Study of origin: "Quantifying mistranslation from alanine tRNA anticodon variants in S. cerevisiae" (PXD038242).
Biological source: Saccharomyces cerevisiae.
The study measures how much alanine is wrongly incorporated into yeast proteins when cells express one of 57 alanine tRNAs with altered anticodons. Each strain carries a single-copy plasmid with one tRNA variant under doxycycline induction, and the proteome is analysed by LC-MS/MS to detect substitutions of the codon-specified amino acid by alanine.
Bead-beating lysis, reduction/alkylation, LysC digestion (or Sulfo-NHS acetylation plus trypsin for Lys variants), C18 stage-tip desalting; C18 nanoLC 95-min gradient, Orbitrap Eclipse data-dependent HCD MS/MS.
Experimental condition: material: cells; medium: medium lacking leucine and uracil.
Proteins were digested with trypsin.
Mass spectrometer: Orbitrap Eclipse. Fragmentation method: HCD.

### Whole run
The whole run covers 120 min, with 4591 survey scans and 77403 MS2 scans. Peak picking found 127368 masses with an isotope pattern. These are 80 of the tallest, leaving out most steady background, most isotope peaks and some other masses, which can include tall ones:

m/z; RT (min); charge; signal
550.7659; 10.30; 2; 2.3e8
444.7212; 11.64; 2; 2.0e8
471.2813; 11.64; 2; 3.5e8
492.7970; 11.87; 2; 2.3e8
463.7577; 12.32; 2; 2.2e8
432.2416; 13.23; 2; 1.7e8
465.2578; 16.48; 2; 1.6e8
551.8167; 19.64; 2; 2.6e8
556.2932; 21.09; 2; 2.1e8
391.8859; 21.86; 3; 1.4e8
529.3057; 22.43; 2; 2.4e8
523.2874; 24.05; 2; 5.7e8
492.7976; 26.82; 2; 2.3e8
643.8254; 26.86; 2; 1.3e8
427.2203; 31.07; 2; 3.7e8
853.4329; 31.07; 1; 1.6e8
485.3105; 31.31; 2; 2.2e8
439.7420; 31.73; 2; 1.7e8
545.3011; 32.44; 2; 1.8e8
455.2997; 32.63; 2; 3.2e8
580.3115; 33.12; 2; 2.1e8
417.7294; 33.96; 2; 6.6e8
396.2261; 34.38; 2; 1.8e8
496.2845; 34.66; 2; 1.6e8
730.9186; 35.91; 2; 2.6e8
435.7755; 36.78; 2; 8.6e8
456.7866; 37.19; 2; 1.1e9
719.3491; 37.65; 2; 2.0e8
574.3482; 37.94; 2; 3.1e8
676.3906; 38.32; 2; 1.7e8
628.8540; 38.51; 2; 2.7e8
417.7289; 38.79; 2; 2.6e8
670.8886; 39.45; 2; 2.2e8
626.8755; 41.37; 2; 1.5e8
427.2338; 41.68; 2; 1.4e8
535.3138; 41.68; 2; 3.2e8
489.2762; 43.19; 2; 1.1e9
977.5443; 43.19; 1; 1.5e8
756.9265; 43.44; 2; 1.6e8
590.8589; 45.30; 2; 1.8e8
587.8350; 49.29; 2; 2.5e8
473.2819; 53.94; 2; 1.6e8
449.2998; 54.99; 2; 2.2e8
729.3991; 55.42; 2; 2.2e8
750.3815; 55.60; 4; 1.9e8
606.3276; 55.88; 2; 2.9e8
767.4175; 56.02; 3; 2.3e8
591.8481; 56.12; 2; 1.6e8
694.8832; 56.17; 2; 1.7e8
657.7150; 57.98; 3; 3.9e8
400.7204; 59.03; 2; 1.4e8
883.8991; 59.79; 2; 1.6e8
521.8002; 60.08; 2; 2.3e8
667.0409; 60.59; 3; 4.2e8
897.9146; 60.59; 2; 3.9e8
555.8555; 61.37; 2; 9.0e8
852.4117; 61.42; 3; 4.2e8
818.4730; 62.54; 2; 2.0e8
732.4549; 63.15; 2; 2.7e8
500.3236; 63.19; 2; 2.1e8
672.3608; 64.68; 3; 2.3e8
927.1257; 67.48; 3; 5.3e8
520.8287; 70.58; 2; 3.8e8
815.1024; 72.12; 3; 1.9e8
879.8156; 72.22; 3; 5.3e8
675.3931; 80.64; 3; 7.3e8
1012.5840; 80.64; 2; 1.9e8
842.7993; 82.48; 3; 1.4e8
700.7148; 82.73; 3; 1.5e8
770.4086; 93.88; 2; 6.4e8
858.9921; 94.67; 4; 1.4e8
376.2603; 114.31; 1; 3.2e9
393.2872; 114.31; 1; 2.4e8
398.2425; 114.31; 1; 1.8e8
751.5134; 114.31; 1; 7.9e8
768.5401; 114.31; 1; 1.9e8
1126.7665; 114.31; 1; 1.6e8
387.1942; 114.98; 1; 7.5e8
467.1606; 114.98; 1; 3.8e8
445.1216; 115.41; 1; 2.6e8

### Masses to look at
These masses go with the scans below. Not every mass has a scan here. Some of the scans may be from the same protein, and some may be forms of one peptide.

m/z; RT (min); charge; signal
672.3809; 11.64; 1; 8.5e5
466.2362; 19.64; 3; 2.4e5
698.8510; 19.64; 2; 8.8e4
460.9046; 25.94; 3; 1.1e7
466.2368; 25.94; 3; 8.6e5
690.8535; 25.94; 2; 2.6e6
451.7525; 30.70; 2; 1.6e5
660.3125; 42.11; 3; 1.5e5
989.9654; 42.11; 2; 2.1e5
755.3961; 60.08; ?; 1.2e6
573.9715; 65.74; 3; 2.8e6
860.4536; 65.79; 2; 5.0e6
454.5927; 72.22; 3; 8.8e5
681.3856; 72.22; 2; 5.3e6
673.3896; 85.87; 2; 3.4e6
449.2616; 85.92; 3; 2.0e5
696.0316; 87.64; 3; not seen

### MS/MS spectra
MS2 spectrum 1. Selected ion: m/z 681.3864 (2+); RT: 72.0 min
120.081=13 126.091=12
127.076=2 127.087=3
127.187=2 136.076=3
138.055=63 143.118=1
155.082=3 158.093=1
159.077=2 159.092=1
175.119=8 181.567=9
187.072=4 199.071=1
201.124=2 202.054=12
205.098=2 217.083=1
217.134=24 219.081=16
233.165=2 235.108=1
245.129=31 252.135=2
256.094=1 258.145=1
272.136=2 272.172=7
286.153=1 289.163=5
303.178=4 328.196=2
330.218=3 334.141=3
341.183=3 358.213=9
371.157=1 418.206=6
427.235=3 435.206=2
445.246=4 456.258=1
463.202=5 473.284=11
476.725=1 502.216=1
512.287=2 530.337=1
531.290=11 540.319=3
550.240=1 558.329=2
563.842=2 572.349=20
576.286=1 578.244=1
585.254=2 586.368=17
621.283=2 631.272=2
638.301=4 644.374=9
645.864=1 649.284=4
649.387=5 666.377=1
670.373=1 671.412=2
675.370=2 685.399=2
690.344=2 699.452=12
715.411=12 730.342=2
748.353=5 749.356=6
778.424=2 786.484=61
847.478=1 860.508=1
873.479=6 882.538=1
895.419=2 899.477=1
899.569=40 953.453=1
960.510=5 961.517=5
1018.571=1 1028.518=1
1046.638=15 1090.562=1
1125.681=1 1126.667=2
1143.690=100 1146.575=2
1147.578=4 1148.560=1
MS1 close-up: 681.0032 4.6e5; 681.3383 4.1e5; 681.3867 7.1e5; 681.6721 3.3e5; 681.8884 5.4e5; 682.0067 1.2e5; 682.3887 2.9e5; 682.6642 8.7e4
Interpreted peaks: 120.08 imm(F), 126.09 imm(K(ac)-NH3), 143.12 imm(K(ac)), 155.08 b2-CH4SO, 158.09 y1-NH3, 175.12 y1, 201.12 int. IS, 217.13 int. PF-CO, 219.08 b2, 245.13 int. PF, 252.14 b3-CH4SO, 286.15 y2-NH3, 303.18 y2, 358.21 int. PFI, 435.21 a4, 445.25 int. PFIS, 456.26 y3-NH3, 463.20 b4, 473.28 y3, 512.29 b5-CH4SO, 558.33 int. PFISL, 572.35 y9 2+, 576.29 b5, 586.37 y4, 645.86 y10 2+, 649.39 precursor-CH4SO 2+, 671.41 int. PFISLL, 699.45 y5, 786.48 y6, 882.54 y7-NH3, 899.57 y7, 1046.64 y8, 1125.68 y9-H2O, 1126.67 y9-NH3, 1143.69 y9
Proposed peptide: AM[Oxidation]PFISLLK[Acetyl]QR
Probability correct: 0.99
Source protein: Leucine--tRNA ligase, cytoplasmic (CDC60, P26637)

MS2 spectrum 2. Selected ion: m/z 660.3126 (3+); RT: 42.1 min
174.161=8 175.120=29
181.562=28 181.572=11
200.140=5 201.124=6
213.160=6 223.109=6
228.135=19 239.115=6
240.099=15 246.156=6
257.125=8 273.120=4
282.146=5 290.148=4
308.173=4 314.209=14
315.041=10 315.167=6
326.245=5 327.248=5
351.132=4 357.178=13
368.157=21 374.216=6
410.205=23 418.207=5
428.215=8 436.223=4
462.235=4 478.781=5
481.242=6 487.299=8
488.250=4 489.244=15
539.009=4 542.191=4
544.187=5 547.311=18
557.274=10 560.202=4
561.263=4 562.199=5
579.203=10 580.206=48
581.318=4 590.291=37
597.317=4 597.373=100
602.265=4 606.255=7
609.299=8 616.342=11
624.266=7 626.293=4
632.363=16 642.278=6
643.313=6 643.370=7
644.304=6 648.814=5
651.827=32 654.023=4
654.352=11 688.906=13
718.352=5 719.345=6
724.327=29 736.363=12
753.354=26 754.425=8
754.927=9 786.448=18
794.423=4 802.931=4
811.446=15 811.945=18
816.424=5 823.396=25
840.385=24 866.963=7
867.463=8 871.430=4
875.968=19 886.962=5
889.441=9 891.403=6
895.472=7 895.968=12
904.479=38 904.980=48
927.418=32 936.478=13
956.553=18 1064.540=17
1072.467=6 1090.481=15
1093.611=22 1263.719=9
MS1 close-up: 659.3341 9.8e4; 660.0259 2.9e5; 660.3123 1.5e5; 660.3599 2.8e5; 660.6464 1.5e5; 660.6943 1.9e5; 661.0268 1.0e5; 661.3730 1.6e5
Interpreted peaks: 175.12 y1, 240.10 b2-H2O, 273.12 y2-NH3, 290.15 y2, 315.17 int. SGK[Acetyl], 410.21 b3-H2O, 418.21 y3, 428.22 b3, 436.22 b7-H2O 2+, 462.24 int. K[Acetyl]FSG, 489.24 y4, 557.27 b4-H2O, 561.26 b9-H2O 2+, 590.29 y5, 644.30 b5-H2O, 719.35 b6, 753.35 y6, 840.39 y7, 871.43 b7-H2O, 889.44 b7, 927.42 y8, 1072.47 y9-H2O, 1090.48 y9
Proposed peptide: EQK[Acetyl]FSGK[Acetyl]YSSYTAQDR
Probability correct: 0.90
Source protein: Fork head protein homolog 1 (FKH1, P40466)

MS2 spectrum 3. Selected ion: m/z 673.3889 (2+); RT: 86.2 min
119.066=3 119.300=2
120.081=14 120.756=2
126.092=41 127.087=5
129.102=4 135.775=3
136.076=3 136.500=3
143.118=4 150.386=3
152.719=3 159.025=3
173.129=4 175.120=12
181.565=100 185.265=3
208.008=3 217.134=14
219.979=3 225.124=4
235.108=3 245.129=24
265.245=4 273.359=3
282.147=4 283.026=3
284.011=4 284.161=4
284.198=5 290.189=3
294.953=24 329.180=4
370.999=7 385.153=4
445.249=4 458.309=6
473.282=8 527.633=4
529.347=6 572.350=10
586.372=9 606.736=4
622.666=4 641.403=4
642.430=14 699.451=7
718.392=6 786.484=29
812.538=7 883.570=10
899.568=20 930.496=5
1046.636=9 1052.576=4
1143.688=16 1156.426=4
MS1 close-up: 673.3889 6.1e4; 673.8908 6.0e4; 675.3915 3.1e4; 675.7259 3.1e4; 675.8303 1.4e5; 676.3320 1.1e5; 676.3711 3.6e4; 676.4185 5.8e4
Compared with scan 1, this peptide measures about 15.99 Da lighter. Shared peaks include scan 1's y3, y4, y5, y6, y7, y8, y9 and y9 2+.
Interpreted peaks: 120.08 imm(F), 126.09 imm(K(ac)-NH3), 143.12 imm(K(ac)), 175.12 y1, 473.28 y3, 572.35 y9 2+, 586.37 y4, 699.45 y5, 786.48 y6, 899.57 y7, 1046.64 y8, 1143.69 y9
Proposed peptide: AMPFISLLK[Acetyl]QR
Probability correct: 0.99
Source protein: Leucine--tRNA ligase, cytoplasmic (CDC60, P26637)

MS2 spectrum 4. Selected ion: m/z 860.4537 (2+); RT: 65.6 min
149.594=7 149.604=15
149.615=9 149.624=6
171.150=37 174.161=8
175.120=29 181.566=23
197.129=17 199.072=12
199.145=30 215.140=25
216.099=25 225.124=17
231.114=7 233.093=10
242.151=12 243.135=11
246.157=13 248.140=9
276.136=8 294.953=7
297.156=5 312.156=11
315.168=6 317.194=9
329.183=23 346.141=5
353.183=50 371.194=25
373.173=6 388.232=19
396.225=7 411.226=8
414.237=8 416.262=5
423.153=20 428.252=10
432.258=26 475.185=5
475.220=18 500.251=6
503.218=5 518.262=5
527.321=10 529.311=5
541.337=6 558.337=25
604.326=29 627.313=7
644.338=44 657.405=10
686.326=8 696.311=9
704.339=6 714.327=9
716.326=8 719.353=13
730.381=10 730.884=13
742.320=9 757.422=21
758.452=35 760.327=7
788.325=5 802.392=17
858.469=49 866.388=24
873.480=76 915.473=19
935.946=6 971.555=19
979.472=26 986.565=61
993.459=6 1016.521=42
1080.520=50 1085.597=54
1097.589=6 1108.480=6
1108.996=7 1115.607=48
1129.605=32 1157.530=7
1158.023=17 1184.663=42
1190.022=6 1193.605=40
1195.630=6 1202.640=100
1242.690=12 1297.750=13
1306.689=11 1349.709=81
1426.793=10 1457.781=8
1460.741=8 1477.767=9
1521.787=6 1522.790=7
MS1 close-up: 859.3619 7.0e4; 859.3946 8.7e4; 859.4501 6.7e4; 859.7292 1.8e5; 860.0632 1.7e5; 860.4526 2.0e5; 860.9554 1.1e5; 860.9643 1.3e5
Interpreted peaks: 175.12 y1, 215.14 a2, 225.12 b2-H2O, 243.14 b2, 246.16 y2, 317.19 y3, 353.18 b3-H2O, 371.19 b3, 388.23 y4, 500.25 b4-H2O, 518.26 b4, 558.34 y5, 657.41 y6, 716.33 b6-H2O, 730.38 y13-H2O 2+, 730.88 y13-H2O 2+ M+1, 758.45 y7, 873.48 y8, 986.57 y9, 1097.59 y10-H2O, 1115.61 y10, 1202.64 y11, 1349.71 y12, 1460.74 y13-NH3, 1477.77 y13
Proposed peptide: ELQFSEIDTVK[Acetyl]AAAR
Probability correct: 0.99
Source protein: Leucine--tRNA ligase, cytoplasmic (CDC60, P26637)

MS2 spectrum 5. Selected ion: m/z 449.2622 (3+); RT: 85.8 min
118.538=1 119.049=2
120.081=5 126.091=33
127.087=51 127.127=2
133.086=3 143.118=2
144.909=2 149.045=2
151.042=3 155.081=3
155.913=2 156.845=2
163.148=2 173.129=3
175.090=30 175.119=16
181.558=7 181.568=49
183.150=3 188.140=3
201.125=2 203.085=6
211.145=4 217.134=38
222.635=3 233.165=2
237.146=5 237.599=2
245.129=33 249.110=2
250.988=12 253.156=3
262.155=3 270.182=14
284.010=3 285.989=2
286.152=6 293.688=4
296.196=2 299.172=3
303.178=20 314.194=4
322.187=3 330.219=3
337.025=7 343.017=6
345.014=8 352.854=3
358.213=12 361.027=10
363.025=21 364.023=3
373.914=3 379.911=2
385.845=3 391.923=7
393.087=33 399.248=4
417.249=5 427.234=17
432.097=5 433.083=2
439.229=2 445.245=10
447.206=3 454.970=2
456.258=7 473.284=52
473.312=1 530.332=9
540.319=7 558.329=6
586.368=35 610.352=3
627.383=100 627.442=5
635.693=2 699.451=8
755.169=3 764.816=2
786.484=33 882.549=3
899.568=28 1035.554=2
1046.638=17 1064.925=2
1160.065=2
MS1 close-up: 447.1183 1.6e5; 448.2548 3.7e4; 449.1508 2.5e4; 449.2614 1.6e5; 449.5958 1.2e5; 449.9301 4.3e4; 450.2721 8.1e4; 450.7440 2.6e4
The same neutral mass as scan 3, at another charge and at about the same time. Shared peaks include scan 3's y1, y3, y4, y5, y6, y7 and y8.
Interpreted peaks: 120.08 imm(F), 126.09 imm(K(ac)-NH3), 143.12 imm(K(ac)), 175.09 a2, 175.12 y1, 203.09 b2, 237.15 y3 2+, 286.15 y2-NH3, 293.69 y4 2+, 303.18 y2, 358.21 int. PFI, 445.25 int. PFIS, 447.21 b4, 456.26 y3-NH3, 473.28 y3, 558.33 int. PFISL, 586.37 y4, 699.45 y5, 786.48 y6, 882.55 y7-NH3, 899.57 y7, 1046.64 y8
Proposed peptide: AMPFISLLK[Acetyl]QR
Probability correct: 0.99
Source protein: Leucine--tRNA ligase, cytoplasmic (CDC60, P26637)

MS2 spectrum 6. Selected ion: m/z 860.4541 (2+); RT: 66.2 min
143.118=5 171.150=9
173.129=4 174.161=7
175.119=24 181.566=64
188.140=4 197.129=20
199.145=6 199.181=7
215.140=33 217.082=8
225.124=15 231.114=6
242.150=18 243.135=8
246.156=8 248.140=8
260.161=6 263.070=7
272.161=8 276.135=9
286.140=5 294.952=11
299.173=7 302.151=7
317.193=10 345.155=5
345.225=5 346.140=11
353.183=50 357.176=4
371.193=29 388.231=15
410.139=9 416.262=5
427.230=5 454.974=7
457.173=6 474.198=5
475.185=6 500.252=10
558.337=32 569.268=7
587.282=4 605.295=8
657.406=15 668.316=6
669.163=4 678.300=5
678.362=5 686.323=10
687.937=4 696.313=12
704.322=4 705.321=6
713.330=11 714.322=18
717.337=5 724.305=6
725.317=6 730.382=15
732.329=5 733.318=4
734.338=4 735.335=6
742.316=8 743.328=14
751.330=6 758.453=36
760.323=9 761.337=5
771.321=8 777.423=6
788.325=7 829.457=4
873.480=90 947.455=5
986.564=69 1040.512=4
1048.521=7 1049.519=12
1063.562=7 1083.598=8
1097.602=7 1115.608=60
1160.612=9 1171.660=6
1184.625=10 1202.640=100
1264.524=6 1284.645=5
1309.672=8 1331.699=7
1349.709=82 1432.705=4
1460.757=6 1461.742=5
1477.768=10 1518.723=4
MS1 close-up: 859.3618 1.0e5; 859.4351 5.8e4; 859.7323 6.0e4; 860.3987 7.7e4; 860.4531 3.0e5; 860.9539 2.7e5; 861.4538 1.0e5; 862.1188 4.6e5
Same precursor as scan 4. Shared peaks include that scan's y6, y7, y8, y9, y10, y11, y12 and y13.
Interpreted peaks: 143.12 imm(K(ac)), 175.12 y1, 215.14 a2, 217.08 int. SE, 225.12 b2-H2O, 242.15 int. LQ, 243.14 b2, 246.16 y2, 248.14 int. QF-CO, 276.14 int. QF, 317.19 y3, 353.18 b3-H2O, 371.19 b3, 388.23 y4, 500.25 b4-H2O, 558.34 y5, 587.28 b5-H2O, 605.30 b5, 657.41 y6, 730.38 y13-H2O 2+, 734.34 b6, 758.45 y7, 873.48 y8, 986.56 y9, 1097.60 y10-H2O, 1115.61 y10, 1184.63 y11-H2O, 1202.64 y11, 1331.70 y12-H2O, 1349.71 y12, 1477.77 y13
Proposed peptide: ELQFSEIDTVK[Acetyl]AAAR
Probability correct: 0.99
Source protein: Leucine--tRNA ligase, cytoplasmic (CDC60, P26637)

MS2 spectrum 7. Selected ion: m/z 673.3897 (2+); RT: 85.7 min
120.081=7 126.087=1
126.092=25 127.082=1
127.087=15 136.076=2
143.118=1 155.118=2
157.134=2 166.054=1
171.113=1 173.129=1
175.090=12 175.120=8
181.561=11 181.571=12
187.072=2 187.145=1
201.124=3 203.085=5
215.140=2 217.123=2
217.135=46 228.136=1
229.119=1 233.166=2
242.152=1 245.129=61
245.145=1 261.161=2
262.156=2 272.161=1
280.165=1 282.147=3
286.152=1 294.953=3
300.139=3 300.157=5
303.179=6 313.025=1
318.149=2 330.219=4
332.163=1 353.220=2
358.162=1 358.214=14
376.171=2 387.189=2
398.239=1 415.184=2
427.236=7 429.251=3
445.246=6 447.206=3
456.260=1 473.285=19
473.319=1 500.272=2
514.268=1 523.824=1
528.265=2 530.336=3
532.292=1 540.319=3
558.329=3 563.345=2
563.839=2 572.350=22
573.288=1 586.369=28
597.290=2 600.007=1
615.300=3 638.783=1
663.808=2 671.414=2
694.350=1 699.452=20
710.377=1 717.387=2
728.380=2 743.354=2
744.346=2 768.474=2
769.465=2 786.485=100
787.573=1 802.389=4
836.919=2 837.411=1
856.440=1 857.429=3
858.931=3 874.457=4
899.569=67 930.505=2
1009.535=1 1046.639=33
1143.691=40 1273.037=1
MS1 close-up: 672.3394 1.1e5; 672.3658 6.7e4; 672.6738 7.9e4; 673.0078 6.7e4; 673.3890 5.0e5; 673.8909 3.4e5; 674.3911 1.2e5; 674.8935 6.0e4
The same neutral mass as scan 5, at another charge and at about the same time. Shared peaks include scan 5's y1, y2, y3, y4, y5, y6, y7 and y8.
Interpreted peaks: 120.08 imm(F), 126.09 imm(K(ac)-NH3), 143.12 imm(K(ac)), 173.13 int. IS-CO, 175.09 a2, 175.12 y1, 201.12 int. IS, 203.09 b2, 217.14 int. PF-CO, 233.17 int. FI-CO, 245.13 int. PF, 261.16 int. FI, 286.15 y2-NH3, 300.14 b3, 303.18 y2, 358.21 int. PFI, 376.17 int. MPF, 445.25 int. PFIS, 447.21 b4, 456.26 y3-NH3, 473.29 y3, 523.82 y8 2+, 558.33 int. PFISL, 563.35 y9-H2O 2+, 563.84 y9-NH3 2+, 572.35 y9 2+, 586.37 y4, 671.41 int. PFISLL, 699.45 y5, 768.47 y6-H2O, 769.47 y6-NH3, 786.49 y6, 899.57 y7, 1046.64 y8, 1143.69 y9
Proposed peptide: AMPFISLLK[Acetyl]QR
Probability correct: 0.99
Source protein: Leucine--tRNA ligase, cytoplasmic (CDC60, P26637)

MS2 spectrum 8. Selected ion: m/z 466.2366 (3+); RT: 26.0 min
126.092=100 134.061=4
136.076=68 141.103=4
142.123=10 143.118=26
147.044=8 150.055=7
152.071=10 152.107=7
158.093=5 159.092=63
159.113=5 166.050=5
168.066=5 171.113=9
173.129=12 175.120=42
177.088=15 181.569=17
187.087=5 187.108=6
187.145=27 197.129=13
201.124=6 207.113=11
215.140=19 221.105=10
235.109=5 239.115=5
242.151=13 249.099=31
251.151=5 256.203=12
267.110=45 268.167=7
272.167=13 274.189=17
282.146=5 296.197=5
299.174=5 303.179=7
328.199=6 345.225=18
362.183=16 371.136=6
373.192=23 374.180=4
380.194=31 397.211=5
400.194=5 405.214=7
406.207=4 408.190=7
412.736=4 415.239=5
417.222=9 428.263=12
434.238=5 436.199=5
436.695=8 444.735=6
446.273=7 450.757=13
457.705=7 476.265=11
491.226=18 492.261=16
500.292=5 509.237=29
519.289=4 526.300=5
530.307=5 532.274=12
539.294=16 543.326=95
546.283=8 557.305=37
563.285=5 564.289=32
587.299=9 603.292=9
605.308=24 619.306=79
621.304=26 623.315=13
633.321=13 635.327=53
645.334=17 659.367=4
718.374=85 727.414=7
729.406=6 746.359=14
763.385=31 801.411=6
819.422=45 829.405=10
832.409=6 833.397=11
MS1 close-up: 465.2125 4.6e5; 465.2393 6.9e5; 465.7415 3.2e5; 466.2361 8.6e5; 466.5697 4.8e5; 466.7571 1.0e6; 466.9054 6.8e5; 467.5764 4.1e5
Interpreted peaks: 126.09 imm(K(ac)-NH3), 134.06 b2 2+, 143.12 imm(K(ac)), 158.09 y1-NH3, 175.12 y1, 239.12 a2, 249.10 b2-H2O, 267.11 b2, 328.20 y2-NH3, 345.23 y2, 362.18 b3-H2O, 380.19 b3, 412.74 y6-CH4SO 2+, 428.26 y3-CH4SO, 444.74 y6 2+, 491.23 b4-H2O, 492.26 y3, 509.24 b4, 557.31 y4-CH4SO, 603.29 y4-H2O, 621.30 y4, 727.41 y5-CH4SO
Proposed peptide: EHIEPK[Acetyl]EM[Oxidation]K[Acetyl]R
Probability correct: 0.90
Source protein: Leucine--tRNA ligase, cytoplasmic (CDC60, P26637)

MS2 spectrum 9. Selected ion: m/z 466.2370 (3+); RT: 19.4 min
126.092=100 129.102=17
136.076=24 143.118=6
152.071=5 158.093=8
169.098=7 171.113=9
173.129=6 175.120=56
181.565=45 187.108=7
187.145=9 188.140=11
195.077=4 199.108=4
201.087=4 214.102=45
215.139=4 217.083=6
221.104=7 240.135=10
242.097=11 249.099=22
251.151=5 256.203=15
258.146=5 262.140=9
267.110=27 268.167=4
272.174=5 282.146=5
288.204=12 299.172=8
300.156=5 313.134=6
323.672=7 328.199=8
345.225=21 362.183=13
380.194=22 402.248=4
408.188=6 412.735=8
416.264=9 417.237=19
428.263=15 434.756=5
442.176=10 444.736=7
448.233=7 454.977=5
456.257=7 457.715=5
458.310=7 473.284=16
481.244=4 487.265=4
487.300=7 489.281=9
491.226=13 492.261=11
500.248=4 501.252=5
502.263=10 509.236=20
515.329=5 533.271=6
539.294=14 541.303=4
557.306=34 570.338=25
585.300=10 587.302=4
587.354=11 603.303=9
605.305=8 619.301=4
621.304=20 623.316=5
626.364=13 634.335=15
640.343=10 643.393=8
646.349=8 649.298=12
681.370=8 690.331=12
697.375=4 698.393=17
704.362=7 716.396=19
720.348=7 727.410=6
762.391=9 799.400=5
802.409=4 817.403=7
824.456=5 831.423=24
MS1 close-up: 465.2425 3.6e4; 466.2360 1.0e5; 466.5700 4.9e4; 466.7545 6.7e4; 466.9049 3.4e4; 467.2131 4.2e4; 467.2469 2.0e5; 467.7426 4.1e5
Same precursor as scan 8, but 7 min earlier. The peaks in common include that scan's b2, b3, b4, y1, y2, y3, y4 and y6 2+.
Interpreted peaks: 126.09 imm(K(ac)-NH3), 143.12 imm(K(ac)), 158.09 y1-NH3, 175.12 y1, 249.10 b2-H2O, 267.11 b2, 328.20 y2-NH3, 345.23 y2, 362.18 b3-H2O, 380.19 b3, 412.74 y6-CH4SO 2+, 428.26 y3-CH4SO, 444.74 y6 2+, 481.24 a4, 491.23 b4-H2O, 492.26 y3, 500.25 y7-H2O 2+, 509.24 b4, 557.31 y4-CH4SO, 621.30 y4, 634.34 y9 2+, 727.41 y5-CH4SO
Proposed peptide: EHIEPK[Acetyl]EM[Oxidation]K[Acetyl]R
Probability correct: 0.90
Source protein: Leucine--tRNA ligase, cytoplasmic (CDC60, P26637)

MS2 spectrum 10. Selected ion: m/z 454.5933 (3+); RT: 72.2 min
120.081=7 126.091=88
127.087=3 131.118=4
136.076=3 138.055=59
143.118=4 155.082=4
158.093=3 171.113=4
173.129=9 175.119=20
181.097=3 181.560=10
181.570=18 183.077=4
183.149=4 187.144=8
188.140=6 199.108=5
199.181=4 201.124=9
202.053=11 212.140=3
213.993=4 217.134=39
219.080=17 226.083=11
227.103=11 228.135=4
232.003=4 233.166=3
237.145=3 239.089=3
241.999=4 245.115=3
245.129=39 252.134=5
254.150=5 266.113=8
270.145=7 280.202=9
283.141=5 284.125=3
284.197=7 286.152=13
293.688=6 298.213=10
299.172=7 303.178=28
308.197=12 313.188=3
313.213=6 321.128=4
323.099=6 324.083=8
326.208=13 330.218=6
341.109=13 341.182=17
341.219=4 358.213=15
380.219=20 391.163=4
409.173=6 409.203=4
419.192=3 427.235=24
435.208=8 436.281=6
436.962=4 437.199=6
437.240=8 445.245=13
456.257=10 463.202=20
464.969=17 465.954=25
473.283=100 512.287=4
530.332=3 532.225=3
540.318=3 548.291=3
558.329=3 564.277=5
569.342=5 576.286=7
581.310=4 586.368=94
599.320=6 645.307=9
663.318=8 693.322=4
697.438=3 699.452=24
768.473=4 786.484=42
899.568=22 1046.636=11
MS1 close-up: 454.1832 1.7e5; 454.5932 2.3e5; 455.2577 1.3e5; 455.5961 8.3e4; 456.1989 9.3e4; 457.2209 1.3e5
Same neutral mass as scan 1, in a different charge state and at about the same time. Shared peaks include scan 1's y1, y2, y3, y4, y5, y6, y7 and y8.
Interpreted peaks: 120.08 imm(F), 126.09 imm(K(ac)-NH3), 143.12 imm(K(ac)), 155.08 b2-CH4SO, 158.09 y1-NH3, 175.12 y1, 219.08 b2, 237.15 y3 2+, 252.13 b3-CH4SO, 286.15 y2-NH3, 293.69 y4 2+, 303.18 y2, 358.21 int. PFI, 435.21 a4, 445.25 int. PFIS, 456.26 y3-NH3, 463.20 b4, 473.28 y3, 512.29 b5-CH4SO, 548.29 a5, 558.33 int. PFISL, 569.34 y4-NH3, 576.29 b5, 586.37 y4, 599.32 b6-CH4SO, 645.31 b6-H2O, 663.32 b6, 699.45 y5, 768.47 y6-H2O, 786.48 y6, 899.57 y7, 1046.64 y8
Proposed peptide: AM[Oxidation]PFISLLK[Acetyl]QR
Probability correct: 0.99
Source protein: Leucine--tRNA ligase, cytoplasmic (CDC60, P26637)

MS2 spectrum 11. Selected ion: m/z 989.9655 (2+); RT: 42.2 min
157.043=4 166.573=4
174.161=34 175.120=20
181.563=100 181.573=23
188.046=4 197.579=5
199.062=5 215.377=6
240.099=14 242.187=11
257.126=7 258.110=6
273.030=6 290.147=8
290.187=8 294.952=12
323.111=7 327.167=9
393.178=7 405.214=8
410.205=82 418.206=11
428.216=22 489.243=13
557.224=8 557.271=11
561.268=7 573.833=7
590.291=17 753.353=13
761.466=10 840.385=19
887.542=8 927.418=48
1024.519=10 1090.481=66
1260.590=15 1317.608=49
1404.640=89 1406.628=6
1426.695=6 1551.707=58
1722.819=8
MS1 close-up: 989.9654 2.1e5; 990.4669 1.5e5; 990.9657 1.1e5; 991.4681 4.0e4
Same neutral mass as scan 2, at another charge and at about the same time. Shared peaks include scan 2's y2, y3, y4, y5, y6, y7, y8 and y9.
Interpreted peaks: 175.12 y1, 240.10 b2-H2O, 258.11 b2, 290.15 y2, 405.21 int. K[Acetyl]FS, 410.21 b3-H2O, 418.21 y3, 428.22 b3, 489.24 y4, 557.27 b4-H2O, 561.27 b9-H2O 2+, 590.29 y5, 753.35 y6, 840.39 y7, 927.42 y8, 1090.48 y9, 1260.59 y10, 1317.61 y11, 1404.64 y12, 1551.71 y13
Proposed peptide: EQK[Acetyl]FSGK[Acetyl]YSSYTAQDR
Probability correct: 0.90
Source protein: Fork head protein homolog 1 (FKH1, P40466)

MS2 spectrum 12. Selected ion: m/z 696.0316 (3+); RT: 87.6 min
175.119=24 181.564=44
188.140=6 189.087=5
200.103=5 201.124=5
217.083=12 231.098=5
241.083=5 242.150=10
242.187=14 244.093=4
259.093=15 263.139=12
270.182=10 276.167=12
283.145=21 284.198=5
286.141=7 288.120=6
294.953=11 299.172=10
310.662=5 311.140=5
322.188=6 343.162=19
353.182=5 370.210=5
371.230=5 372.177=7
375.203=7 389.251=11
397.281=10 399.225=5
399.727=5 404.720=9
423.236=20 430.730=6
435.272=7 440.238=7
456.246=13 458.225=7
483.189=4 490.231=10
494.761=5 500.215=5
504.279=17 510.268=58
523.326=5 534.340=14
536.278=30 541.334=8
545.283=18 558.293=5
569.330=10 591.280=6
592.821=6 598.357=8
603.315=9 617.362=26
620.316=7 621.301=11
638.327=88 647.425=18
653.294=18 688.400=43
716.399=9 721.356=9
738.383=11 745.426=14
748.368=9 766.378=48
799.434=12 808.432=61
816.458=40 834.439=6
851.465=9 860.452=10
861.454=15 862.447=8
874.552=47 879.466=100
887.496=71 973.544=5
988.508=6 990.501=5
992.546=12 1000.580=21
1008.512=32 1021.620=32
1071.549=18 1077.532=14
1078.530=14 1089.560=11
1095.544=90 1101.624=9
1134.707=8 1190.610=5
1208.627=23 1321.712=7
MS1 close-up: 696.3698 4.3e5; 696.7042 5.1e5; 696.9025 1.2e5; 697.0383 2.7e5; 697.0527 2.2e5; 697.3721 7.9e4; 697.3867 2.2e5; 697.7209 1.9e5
Interpreted peaks: nothing assigned
Proposed peptide: no reliable match

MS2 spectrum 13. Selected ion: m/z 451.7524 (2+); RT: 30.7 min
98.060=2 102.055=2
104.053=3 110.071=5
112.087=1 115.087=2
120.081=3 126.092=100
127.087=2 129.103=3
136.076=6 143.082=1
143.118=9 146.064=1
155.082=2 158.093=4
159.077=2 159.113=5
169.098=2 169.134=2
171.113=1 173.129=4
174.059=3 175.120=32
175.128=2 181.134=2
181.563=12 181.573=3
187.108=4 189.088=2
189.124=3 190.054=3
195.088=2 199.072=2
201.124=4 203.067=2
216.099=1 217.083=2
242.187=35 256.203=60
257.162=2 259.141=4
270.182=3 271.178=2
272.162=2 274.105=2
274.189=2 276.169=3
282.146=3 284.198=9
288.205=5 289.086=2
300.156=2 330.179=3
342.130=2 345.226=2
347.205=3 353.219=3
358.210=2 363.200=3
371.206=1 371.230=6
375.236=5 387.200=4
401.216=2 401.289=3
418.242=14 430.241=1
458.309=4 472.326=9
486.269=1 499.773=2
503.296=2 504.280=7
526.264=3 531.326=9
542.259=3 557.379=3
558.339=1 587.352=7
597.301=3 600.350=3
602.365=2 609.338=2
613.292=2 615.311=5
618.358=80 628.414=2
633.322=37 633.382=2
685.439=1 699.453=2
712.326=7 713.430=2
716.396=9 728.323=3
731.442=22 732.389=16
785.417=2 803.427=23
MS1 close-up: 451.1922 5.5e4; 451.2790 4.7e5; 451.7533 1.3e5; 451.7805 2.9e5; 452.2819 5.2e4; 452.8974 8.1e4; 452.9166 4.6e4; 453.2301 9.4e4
Interpreted peaks: 102.06 imm(E), 112.09 imm(R-NH3), 158.09 y1-NH3, 159.11 a2, 169.10 b2-H2O, 175.12 y1, 187.11 b2, 271.18 y2-NH3, 288.21 y2, 401.29 y3, 472.33 y4, 587.35 y5, 716.40 y6, 785.42 y7-H2O, 803.43 y7
Proposed peptide: VSEDALIR
Probability correct: 0.98
Source protein: Mitotic check point protein BUB2 (BUB2, P26448)

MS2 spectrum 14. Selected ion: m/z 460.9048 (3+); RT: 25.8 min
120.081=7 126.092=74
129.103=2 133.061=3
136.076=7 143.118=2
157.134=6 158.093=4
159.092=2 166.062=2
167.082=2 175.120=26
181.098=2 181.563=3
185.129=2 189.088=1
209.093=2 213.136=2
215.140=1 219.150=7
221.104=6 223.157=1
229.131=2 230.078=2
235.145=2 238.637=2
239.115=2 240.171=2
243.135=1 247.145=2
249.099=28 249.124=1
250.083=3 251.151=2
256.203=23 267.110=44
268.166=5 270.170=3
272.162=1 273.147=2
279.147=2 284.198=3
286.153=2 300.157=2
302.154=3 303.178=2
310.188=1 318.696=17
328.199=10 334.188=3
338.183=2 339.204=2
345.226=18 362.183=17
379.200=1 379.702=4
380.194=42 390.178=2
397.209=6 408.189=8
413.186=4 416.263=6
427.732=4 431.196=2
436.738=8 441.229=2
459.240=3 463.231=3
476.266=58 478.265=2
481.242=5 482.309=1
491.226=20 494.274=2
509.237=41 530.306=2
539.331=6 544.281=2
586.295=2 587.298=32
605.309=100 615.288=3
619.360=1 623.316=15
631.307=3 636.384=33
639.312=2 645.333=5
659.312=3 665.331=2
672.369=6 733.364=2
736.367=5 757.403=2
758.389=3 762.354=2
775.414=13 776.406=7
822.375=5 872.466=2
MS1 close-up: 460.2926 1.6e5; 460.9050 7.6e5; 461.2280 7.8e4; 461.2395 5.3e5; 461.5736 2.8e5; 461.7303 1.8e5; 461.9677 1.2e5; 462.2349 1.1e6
Against scan 8, the neutral mass is about 16.00 Da lighter. Shared peaks include scan 8's b2, b3, b4, y1 and y2. Shifted by that mass, divided by the ion's charge: scan 8's y3 to 476.27, y4 to 605.31, y6 2+ to 436.74.
Interpreted peaks: 126.09 imm(K(ac)-NH3), 143.12 imm(K(ac)), 158.09 y1-NH3, 175.12 y1, 215.14 int. IE-CO, 223.16 int. HI-CO, 238.64 y3 2+, 239.12 a2, 240.17 int. PK[Acetyl]-CO, 243.14 int. IE, 249.10 b2-H2O, 251.15 int. HI, 267.11 b2, 268.17 int. PK[Acetyl], 272.16 int. K[Acetyl]E-CO, 300.16 int. K[Acetyl]E, 302.15 int. MK[Acetyl], 328.20 y2-NH3, 345.23 y2, 362.18 b3-H2O, 379.20 int. EPK[Acetyl]-H2O, 380.19 b3, 397.21 int. EPK[Acetyl], 413.19 int. K[Acetyl]EM-H2O, 427.73 y6-H2O 2+, 431.20 int. K[Acetyl]EM, 436.74 y6 2+, 459.24 y3-NH3, 476.27 y3, 481.24 a4, 491.23 b4-H2O, 509.24 b4, 587.30 y4-H2O, 605.31 y4, 757.40 y5-H2O, 758.39 b6-H2O, 775.41 y5, 872.47 y6
Proposed peptide: EHIEPK[Acetyl]EMK[Acetyl]R
Probability correct: 0.90
Source protein: Leucine--tRNA ligase, cytoplasmic (CDC60, P26637)

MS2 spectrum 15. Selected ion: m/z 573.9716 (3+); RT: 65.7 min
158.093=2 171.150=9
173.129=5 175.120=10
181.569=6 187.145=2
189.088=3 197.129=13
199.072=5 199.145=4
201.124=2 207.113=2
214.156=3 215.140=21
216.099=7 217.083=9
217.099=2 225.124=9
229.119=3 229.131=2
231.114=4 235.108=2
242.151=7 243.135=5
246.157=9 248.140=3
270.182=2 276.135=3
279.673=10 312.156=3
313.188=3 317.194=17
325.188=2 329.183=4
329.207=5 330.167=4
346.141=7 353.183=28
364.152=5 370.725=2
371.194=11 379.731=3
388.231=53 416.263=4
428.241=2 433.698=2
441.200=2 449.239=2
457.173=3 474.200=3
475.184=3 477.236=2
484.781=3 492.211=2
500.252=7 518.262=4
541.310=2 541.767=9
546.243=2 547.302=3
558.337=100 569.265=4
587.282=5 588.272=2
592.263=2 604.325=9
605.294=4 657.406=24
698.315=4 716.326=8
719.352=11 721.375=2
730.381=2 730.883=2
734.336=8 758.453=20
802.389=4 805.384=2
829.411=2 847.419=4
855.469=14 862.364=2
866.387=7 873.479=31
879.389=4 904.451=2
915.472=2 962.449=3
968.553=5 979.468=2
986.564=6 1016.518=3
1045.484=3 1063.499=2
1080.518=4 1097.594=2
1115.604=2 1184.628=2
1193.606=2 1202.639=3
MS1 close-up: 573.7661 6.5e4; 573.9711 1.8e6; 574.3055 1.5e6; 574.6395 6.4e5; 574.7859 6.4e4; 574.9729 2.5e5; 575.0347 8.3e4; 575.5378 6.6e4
Same neutral mass as scan 4, at another charge and at about the same time. Shared peaks include scan 4's y4, y5, y6, y7, y8, y9, y10 and y11.
Interpreted peaks: 158.09 y1-NH3, 173.13 int. TV-CO, 175.12 y1, 189.09 int. SE-CO, 199.07 int. SE-H2O, 201.12 int. TV, 207.11 int. FS-CO, 214.16 int. LQ-CO, 215.14 a2, 217.08 int. SE, 217.10 int. FS-H2O, 225.12 b2-H2O, 229.12 int. ID, 229.13 y2-NH3, 235.11 int. FS, 242.15 int. LQ, 243.14 b2, 246.16 y2, 248.14 int. QF-CO, 270.18 int. VK[Acetyl], 276.14 int. QF, 279.67 y5 2+, 312.16 int. SEI-H2O, 313.19 int. K[Acetyl]AA, 317.19 y3, 329.21 y6 2+, 330.17 int. SEI, 346.14 int. FSE-H2O, 353.18 b3-H2O, 364.15 int. FSE, 370.73 y7-H2O 2+, 371.19 b3, 379.73 y7 2+, 388.23 y4, 428.24 y8-H2O 2+, 477.24 int. FSEI, 484.78 y9-H2O 2+, 492.21 int. QFSE, 500.25 b4-H2O, 518.26 b4, 541.31 y5-NH3, 558.34 y5, 587.28 b5-H2O, 588.27 b5-NH3, 605.29 b5, 657.41 y6, 716.33 b6-H2O, 730.38 y13-H2O 2+, 730.88 y13-H2O 2+ M+1, 734.34 b6, 758.45 y7, 829.41 b7-H2O, 847.42 b7, 855.47 y8-H2O, 873.48 y8, 962.45 b8, 968.55 y9-H2O, 986.56 y9, 1045.48 b9-H2O, 1063.50 b9, 1097.59 y10-H2O, 1115.60 y10, 1184.63 y11-H2O, 1202.64 y11
Proposed peptide: ELQFSEIDTVK[Acetyl]AAAR
Probability correct: 0.99
Source protein: Leucine--tRNA ligase, cytoplasmic (CDC60, P26637)

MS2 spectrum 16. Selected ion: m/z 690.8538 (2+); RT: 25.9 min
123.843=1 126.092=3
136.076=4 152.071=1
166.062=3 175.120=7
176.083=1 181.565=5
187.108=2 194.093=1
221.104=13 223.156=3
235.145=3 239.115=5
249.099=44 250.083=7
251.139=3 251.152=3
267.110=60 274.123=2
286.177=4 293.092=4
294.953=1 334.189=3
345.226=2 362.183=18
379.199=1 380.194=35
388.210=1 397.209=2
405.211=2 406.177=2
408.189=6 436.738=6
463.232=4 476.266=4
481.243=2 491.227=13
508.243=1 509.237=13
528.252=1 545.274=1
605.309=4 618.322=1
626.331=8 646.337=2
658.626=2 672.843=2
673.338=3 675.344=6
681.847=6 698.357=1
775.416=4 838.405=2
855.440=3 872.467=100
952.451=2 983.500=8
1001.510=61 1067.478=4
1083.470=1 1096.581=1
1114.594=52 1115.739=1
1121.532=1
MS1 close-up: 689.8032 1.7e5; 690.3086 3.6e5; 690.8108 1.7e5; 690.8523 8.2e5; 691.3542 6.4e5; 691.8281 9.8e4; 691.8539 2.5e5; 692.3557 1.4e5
The same neutral mass as scan 14, at another charge and at about the same time. Shared peaks include scan 14's b4, y1, y2, y3, y4, y5, y6 and y6 2+.
Interpreted peaks: 126.09 imm(K(ac)-NH3), 175.12 y1, 223.16 int. HI-CO, 239.12 a2, 249.10 b2-H2O, 251.15 int. HI, 267.11 b2, 345.23 y2, 362.18 b3-H2O, 379.20 int. EPK[Acetyl]-H2O, 380.19 b3, 388.21 y5 2+, 397.21 int. EPK[Acetyl], 436.74 y6 2+, 476.27 y3, 481.24 a4, 491.23 b4-H2O, 509.24 b4, 528.25 int. PK[Acetyl]EM, 605.31 y4, 626.33 y9 2+, 681.85 precursor-H2O 2+, 698.36 int. PK[Acetyl]EMK[Acetyl], 775.42 y5, 855.44 y6-NH3, 872.47 y6, 983.50 y7-H2O, 1001.51 y7, 1096.58 y8-H2O, 1114.59 y8
Proposed peptide: EHIEPK[Acetyl]EMK[Acetyl]R
Probability correct: 0.90
Source protein: Leucine--tRNA ligase, cytoplasmic (CDC60, P26637)

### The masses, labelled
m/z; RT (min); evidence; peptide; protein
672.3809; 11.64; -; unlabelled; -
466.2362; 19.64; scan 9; EHIEPK[Acetyl]EM[Oxidation]K[Acetyl]R; CDC60
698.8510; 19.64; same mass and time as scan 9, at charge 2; EHIEPK[Acetyl]EM[Oxidation]K[Acetyl]R; CDC60
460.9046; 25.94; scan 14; EHIEPK[Acetyl]EMK[Acetyl]R; CDC60
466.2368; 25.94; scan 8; EHIEPK[Acetyl]EM[Oxidation]K[Acetyl]R; CDC60
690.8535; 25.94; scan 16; EHIEPK[Acetyl]EMK[Acetyl]R; CDC60
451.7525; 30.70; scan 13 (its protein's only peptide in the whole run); VSEDALIR; BUB2 (rests on one peptide)
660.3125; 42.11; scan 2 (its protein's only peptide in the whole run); EQK[Acetyl]FSGK[Acetyl]YSSYTAQDR; FKH1 (rests on one peptide)
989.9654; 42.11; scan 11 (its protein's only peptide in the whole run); EQK[Acetyl]FSGK[Acetyl]YSSYTAQDR; FKH1 (rests on one peptide)
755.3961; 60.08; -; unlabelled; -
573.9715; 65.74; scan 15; ELQFSEIDTVK[Acetyl]AAAR; CDC60
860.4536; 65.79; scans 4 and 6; ELQFSEIDTVK[Acetyl]AAAR; CDC60
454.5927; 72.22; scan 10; AM[Oxidation]PFISLLK[Acetyl]QR; CDC60
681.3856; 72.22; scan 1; AM[Oxidation]PFISLLK[Acetyl]QR; CDC60
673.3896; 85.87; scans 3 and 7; AMPFISLLK[Acetyl]QR; CDC60
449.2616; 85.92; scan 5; AMPFISLLK[Acetyl]QR; CDC60
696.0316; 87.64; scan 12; unlabelled; -

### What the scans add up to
- Scans 1, 3, 4, 5, 6, 7, 8, 9, 10, 14, 15 and 16: 3 peptides of Leucine--tRNA ligase, cytoplasmic (CDC60, P26637). These scans cover residues 984-1004 and 1017-1031 of its 1090 residues.